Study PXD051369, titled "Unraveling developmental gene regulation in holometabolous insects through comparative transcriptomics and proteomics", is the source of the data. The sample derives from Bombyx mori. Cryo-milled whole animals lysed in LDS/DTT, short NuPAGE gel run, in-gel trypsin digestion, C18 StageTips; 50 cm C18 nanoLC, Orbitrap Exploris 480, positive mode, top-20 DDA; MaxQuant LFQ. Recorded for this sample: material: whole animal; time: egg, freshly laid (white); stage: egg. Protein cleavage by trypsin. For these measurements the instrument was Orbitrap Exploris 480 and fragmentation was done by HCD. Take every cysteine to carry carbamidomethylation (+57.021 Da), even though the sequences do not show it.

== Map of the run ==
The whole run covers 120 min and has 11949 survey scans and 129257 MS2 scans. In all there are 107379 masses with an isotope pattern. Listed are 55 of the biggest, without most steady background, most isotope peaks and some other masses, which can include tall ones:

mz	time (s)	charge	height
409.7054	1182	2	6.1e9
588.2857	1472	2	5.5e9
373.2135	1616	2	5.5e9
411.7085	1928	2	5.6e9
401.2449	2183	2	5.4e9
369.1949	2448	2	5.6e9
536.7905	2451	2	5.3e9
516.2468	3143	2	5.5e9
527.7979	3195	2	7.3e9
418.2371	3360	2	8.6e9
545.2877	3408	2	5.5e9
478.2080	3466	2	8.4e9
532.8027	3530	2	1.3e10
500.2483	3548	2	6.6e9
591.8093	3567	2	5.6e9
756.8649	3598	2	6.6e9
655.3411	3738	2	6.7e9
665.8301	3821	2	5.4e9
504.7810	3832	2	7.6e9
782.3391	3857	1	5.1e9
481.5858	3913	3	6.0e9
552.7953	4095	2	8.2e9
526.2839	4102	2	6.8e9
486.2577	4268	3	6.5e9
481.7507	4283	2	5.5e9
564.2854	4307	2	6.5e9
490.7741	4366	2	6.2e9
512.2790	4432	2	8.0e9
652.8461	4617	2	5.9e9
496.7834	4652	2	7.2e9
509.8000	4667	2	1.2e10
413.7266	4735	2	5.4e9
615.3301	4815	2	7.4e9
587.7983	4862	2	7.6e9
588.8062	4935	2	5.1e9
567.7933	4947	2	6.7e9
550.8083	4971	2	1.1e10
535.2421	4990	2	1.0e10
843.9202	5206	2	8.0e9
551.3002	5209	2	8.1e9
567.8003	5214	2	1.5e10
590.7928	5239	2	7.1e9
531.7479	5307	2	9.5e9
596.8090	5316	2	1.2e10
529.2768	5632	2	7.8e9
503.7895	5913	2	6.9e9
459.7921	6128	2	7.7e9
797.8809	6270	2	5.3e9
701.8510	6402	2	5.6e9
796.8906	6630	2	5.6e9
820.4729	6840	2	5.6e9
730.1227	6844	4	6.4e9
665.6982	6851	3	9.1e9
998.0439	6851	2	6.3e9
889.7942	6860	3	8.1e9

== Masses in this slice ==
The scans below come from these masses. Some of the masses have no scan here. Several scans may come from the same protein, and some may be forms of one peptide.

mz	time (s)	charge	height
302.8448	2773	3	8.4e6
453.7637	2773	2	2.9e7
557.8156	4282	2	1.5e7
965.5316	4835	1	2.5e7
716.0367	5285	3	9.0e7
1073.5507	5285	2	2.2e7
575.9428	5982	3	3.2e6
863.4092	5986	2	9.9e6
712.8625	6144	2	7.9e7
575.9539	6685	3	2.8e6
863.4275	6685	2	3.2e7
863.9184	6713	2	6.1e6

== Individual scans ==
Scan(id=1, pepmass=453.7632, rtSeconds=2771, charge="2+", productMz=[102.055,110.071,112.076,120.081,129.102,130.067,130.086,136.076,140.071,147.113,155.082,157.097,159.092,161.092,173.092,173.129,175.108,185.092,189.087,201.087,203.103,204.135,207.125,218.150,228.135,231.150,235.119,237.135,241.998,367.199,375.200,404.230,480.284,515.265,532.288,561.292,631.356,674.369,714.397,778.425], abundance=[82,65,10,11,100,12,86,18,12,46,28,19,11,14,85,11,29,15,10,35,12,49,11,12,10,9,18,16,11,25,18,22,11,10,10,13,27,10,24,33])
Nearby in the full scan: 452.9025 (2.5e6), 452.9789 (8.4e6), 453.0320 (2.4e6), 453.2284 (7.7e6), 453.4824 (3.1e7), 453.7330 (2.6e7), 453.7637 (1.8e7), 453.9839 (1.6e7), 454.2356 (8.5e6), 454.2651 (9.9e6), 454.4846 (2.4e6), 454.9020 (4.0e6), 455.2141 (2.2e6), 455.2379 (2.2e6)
Match: KFVQWAK
Match probability: 99%
Close rivals: none
What each peak is:
- 129.102: y1-H2O
- 130.086: y1-NH3
- 147.113: y1
- 778.425: y6
- 631.356: y5
- 404.230: y3
- 375.200: internal-FVQ
- 218.150: y2
- 120.081: immonium F
- 159.092: immonium W
- 532.288: y4
- 515.265: y4-NH3

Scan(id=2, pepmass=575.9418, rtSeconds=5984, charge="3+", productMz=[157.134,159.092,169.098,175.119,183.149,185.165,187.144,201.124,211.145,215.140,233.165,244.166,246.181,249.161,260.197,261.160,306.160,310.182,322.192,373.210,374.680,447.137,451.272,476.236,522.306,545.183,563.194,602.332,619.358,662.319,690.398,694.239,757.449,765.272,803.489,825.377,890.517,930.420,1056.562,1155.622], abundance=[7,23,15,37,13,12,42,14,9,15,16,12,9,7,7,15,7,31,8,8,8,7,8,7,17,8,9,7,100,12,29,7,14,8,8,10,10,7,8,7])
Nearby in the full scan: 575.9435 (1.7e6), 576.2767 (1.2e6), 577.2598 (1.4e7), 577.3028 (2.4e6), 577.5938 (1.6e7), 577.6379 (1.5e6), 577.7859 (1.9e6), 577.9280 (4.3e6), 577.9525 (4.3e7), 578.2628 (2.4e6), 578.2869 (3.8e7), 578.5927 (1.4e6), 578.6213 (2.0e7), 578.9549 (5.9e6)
Match: ECLCMAASLAPAYLR
Match probability: 99%
Close rivals: none
What each peak is:
- 619.358: y5
- 175.119: y1
- 310.182: y5(2+)
- 690.398: y6
- 522.306: y4
- 169.098: internal-AP
- 201.124: internal-SL
- 662.319: y12(2+)
- 890.517: y8
- 563.194: b4
- 803.489: y7
- 451.272: y3
- 765.272: b6
- 545.183: b4-H2O
- 602.332: y5-NH3
- 694.239: b5

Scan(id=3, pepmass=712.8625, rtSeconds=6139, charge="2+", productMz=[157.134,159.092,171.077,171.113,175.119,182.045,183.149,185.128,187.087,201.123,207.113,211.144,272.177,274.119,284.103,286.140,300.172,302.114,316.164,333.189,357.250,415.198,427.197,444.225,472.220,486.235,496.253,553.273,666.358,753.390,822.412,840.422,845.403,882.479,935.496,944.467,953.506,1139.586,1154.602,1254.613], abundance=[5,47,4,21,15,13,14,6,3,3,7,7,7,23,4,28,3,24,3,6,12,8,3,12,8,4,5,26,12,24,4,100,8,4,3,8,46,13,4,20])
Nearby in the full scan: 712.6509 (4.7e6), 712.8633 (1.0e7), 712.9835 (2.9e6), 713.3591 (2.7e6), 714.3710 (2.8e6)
Match: AVDWLSSLGYSAR
Match probability: 99%
Close rivals: none
What each peak is:
- 840.422: y8
- 159.092: immonium W
- 953.506: y9
- 286.140: b3
- 553.273: y5
- 753.390: y7
- 302.114: internal-DW
- 274.119: internal-DW-CO
- 171.113: b2
- 1254.613: y11
- 175.119: y1
- 1139.586: y10
- 444.225: a4
- 666.358: y6
- 415.198: internal-DWL
- 472.220: b4
- 272.177: internal-WL-CO
- 333.189: y3
- 496.253: y4
- 822.412: y8-H2O
- 300.172: internal-WL
- 316.164: y3-NH3
- 201.123: internal-LS
- 935.496: y9-H2O

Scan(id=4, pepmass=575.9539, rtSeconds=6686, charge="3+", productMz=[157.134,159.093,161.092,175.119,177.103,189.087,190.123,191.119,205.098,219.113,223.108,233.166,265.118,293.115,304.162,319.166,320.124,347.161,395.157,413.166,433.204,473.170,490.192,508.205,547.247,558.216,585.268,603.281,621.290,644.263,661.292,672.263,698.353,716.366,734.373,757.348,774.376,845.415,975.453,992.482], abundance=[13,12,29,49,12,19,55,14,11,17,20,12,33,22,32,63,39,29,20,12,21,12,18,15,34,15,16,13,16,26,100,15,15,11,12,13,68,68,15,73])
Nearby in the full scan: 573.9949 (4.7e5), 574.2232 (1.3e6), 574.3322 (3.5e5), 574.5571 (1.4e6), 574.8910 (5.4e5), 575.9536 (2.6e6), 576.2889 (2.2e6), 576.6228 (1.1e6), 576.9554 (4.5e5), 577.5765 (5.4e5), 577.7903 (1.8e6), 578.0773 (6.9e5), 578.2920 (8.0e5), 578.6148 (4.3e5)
Match: STGFDLIFALNNEER
Match probability: 99%
Close rivals: none
What each peak is:
- 661.292: y5
- 992.482: y8
- 774.376: y6
- 845.415: y7
- 175.119: y1
- 320.124: internal-GFD
- 547.247: y4
- 304.162: y2
- 161.092: a2
- 644.263: y5-NH3
- 433.204: y3
- 189.087: b2
- 490.192: b5-H2O
- 219.113: internal-FA
- 621.290: b6
- 508.205: b5
- 975.453: y8-NH3
- 191.119: internal-FA-CO
- 603.281: b6-H2O
- 757.348: y6-NH3
- 734.373: b7
- 177.103: internal-GF-CO
- 716.366: b7-H2O
- 205.098: internal-GF

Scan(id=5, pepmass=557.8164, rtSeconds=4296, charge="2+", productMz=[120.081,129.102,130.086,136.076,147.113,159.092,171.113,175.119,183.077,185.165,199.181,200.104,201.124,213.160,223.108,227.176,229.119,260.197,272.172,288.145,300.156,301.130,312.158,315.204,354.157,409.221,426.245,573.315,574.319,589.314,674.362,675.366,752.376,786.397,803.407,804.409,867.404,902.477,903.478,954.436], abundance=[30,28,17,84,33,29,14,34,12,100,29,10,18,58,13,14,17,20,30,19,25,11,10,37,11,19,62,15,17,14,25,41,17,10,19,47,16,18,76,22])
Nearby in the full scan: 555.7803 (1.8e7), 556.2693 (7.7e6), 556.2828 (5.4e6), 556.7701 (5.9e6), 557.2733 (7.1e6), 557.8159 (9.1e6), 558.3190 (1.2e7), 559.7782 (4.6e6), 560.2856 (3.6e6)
Match: VIVETFPPGR
Match probability: 99%
Close rivals: none
What each peak is:
- 185.165: a2
- 426.245: y4
- 213.160: b2
- 175.119: y1
- 120.081: immonium F
- 674.362: y6
- 803.407: y7
- 409.221: y4-NH3
- 902.477: y8
- 573.315: y5

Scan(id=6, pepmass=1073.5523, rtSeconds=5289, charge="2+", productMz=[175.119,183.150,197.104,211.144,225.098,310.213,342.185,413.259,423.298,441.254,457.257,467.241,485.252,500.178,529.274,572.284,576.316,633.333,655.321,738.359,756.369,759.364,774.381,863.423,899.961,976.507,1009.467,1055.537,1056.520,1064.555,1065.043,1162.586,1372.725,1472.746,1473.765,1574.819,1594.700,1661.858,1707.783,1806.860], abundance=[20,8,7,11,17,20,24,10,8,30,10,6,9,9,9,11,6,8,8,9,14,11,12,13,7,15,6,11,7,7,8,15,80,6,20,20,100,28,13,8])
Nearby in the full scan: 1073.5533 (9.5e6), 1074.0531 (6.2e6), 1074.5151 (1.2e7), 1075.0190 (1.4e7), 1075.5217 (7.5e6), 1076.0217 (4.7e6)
Match: FLSHSTTPLWLTETTQQR
Match probability: 99%
Close rivals: none
What each peak is:
- 1372.725: y11
- 1661.858: y14
- 175.119: y1
- 1574.819: y13
- 1473.765: y12
- 225.098: internal-SH
- 976.507: y8
- 1162.586: y9
- 756.369: b7-H2O
- 863.423: y7
- 774.381: b7
- 572.284: b5
- 211.144: internal-PL
- 413.259: internal-LWL
- 457.257: a4
- 485.252: b4
- 655.321: b6-H2O
- 1065.043: parent-NH3(2+)
- 183.150: internal-PL-CO
- 633.333: y5
- 1064.555: parent-H2O(2+)
- 197.104: internal-SH-CO
- 899.961: y15(2+)
- 467.241: b4-H2O

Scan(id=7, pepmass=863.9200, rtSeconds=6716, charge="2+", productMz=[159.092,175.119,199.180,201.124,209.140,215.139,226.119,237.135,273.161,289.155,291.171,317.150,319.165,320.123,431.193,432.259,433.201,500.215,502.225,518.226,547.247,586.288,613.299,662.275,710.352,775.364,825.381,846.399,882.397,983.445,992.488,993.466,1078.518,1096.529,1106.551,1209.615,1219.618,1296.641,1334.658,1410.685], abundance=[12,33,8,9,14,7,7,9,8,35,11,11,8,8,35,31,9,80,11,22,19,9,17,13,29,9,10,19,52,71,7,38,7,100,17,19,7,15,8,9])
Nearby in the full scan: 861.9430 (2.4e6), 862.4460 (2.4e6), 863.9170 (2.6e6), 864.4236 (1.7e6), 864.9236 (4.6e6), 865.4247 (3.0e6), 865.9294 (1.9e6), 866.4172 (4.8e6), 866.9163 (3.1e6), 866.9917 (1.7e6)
Against scan 4, this peptide measures about 0.99 Da heavier. Shared peaks include that scan's y1, y3 and y4. Shifted by that mass: scan 4's y5 to 662.275, y6 to 775.364, y7 to 846.399, y8 to 993.466.
Match: STGFDLIFALN(+0.98)NEER
Match probability: 95%
Close rivals: none
What each peak is:
- 993.466: y8
- 175.119: y1
- 547.247: y4
- 846.399: y7
- 1106.551: y9
- 662.275: y5
- 775.364: y6
- 433.201: y3
- 1334.658: y11
- 320.123: internal-GFD
- 1219.618: y10

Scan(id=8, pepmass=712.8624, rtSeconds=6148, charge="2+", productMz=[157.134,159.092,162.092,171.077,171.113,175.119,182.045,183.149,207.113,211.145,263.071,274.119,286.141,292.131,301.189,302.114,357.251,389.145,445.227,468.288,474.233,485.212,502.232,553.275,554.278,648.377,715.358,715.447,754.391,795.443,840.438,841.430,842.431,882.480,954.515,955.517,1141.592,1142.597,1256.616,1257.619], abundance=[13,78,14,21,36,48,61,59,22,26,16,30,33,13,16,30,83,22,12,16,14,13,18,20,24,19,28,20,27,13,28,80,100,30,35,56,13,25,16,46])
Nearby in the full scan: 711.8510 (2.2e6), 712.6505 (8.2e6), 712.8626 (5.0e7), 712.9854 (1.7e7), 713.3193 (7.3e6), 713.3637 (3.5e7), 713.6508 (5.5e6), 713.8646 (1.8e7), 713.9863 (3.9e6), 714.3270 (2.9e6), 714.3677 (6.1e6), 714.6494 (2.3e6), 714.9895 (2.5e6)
The same precursor as scan 3 and at about the same time. Shared peaks include that scan's b2, b3, y1 and y5.
Match: AVDWLSSLGYSAR
Match probability: 90%
Close rivals: none
What each peak is:
- 159.092: immonium W
- 175.119: y1
- 171.113: b2
- 286.141: b3
- 553.275: y5

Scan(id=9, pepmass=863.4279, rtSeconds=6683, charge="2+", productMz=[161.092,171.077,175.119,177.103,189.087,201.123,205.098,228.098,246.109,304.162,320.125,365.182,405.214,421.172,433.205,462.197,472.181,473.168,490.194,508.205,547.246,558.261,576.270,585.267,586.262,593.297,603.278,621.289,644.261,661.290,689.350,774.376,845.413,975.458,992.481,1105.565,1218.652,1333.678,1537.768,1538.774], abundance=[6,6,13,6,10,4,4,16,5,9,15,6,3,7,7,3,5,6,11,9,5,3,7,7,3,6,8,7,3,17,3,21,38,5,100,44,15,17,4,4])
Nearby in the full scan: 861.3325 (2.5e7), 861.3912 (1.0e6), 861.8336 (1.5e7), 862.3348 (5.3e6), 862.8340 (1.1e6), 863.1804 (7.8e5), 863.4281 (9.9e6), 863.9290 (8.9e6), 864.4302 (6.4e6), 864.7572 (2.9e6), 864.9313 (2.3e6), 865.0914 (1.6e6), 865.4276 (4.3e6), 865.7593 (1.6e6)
The same neutral mass as scan 4, in a different charge state and at about the same time. Recurring here: scan 4's y1, y2, y3, y4, y5, y6, y7 and y8.
Match: STGFDLIFALNNEER
Match probability: 99%
Close rivals: none
What each peak is:
- 992.481: y8
- 1105.565: y9
- 845.413: y7
- 774.376: y6
- 1333.678: y11
- 661.290: y5
- 228.098: b3-H2O
- 320.125: internal-GFD
- 1218.652: y10
- 175.119: y1
- 490.194: b5-H2O
- 189.087: b2
- 508.205: b5
- 304.162: y2
- 603.278: b6-H2O
- 433.205: y3
- 421.172: internal-TGFD
- 621.289: b6
- 161.092: a2
- 177.103: internal-GF-CO
- 171.077: b2-H2O
- 593.297: a6
- 246.109: b3
- 975.458: y8-NH3
- 547.246: y4
- 205.098: internal-GF
- 1538.774: y13 iso1
- 1537.768: y13
- 644.261: y5-NH3

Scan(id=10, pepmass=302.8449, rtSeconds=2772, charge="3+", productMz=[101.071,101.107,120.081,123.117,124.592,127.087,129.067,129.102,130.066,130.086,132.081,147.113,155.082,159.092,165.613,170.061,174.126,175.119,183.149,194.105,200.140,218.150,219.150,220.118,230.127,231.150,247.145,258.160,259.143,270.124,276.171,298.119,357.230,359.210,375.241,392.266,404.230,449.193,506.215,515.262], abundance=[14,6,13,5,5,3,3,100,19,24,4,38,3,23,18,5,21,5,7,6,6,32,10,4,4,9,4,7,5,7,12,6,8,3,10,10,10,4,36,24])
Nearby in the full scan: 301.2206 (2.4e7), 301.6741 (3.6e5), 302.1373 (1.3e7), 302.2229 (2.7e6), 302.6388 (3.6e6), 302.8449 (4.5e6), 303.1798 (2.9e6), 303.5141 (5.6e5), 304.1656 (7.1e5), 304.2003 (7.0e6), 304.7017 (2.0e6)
The same neutral mass as scan 1, at another charge and at about the same time. Shared peaks include that scan's y1, y2 and y3.
Match: KFVQWAK
Match probability: 99%
Close rivals: none
What each peak is:
- 129.102: y1-H2O
- 147.113: y1
- 218.150: y2
- 130.086: y1-NH3
- 515.262: y4-NH3
- 159.092: immonium W
- 101.071: immonium Q
- 120.081: immonium F
- 276.171: b2
- 219.150: internal-FV-CO
- 375.241: b3
- 404.230: y3
- 357.230: b3-H2O
- 258.160: b2-H2O
- 101.107: a1
- 194.105: y3-NH3(2+)
- 200.140: y2-H2O
- 259.143: b2-NH3
- 247.145: internal-FV

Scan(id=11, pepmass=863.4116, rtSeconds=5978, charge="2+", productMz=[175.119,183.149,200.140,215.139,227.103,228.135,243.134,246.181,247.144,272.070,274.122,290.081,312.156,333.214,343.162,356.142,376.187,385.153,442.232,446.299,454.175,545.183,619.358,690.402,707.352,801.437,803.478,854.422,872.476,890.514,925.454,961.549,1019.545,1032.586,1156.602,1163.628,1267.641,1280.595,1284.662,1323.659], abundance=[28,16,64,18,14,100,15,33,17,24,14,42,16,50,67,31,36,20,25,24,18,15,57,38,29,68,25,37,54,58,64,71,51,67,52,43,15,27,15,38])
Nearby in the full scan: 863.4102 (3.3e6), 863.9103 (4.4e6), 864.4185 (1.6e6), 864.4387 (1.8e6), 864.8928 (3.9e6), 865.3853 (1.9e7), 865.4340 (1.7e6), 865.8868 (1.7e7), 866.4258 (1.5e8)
The same neutral mass as scan 2, at another charge and at about the same time. The peaks in common include scan 2's y1, y5, y6, y7 and y8.
Match: ECLCMAASLAPAYLR
Match probability: 99%
Close rivals: none
What each peak is:
- 961.549: y9
- 1032.586: y10
- 890.514: y8
- 619.358: y5
- 1163.628: y11
- 290.081: b2
- 1323.659: y12
- 690.402: y6
- 175.119: y1
- 803.478: y7
- 272.070: b2-H2O
- 385.153: b3-H2O
- 545.183: b4-H2O
- 274.122: internal-MAA

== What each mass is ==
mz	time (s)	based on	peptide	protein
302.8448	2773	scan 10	KFVQWAK	Heparanase (A0A8R1WL61)
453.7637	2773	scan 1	KFVQWAK	Heparanase (A0A8R1WL61)
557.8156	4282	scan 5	VIVETFPPGR	Heparanase (A0A8R1WL61)
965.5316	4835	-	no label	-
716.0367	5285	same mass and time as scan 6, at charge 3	FLSHSTTPLWLTETTQQR	Heparanase (A0A8R1WL61)
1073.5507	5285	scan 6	FLSHSTTPLWLTETTQQR	Heparanase (A0A8R1WL61)
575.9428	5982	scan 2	ECLCMAASLAPAYLR	Heparanase (A0A8R1WL61)
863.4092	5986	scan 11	ECLCMAASLAPAYLR	Heparanase (A0A8R1WL61)
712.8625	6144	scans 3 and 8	AVDWLSSLGYSAR	Heparanase (A0A8R1WL61)
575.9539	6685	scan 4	STGFDLIFALNNEER	Heparanase (A0A8R1WL61)
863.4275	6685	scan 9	STGFDLIFALNNEER	Heparanase (A0A8R1WL61)
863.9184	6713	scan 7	STGFDLIFALN(+0.98)NEER	Heparanase (A0A8R1WL61)

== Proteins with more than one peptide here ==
- Scans 1, 2, 3, 4, 5, 6, 7, 8, 9, 10 and 11: 6 peptides of Heparanase (A0A8R1WL61). These scans cover residues 61-75, 111-132, 183-192, 254-271 and 278-290 of its 698 residues.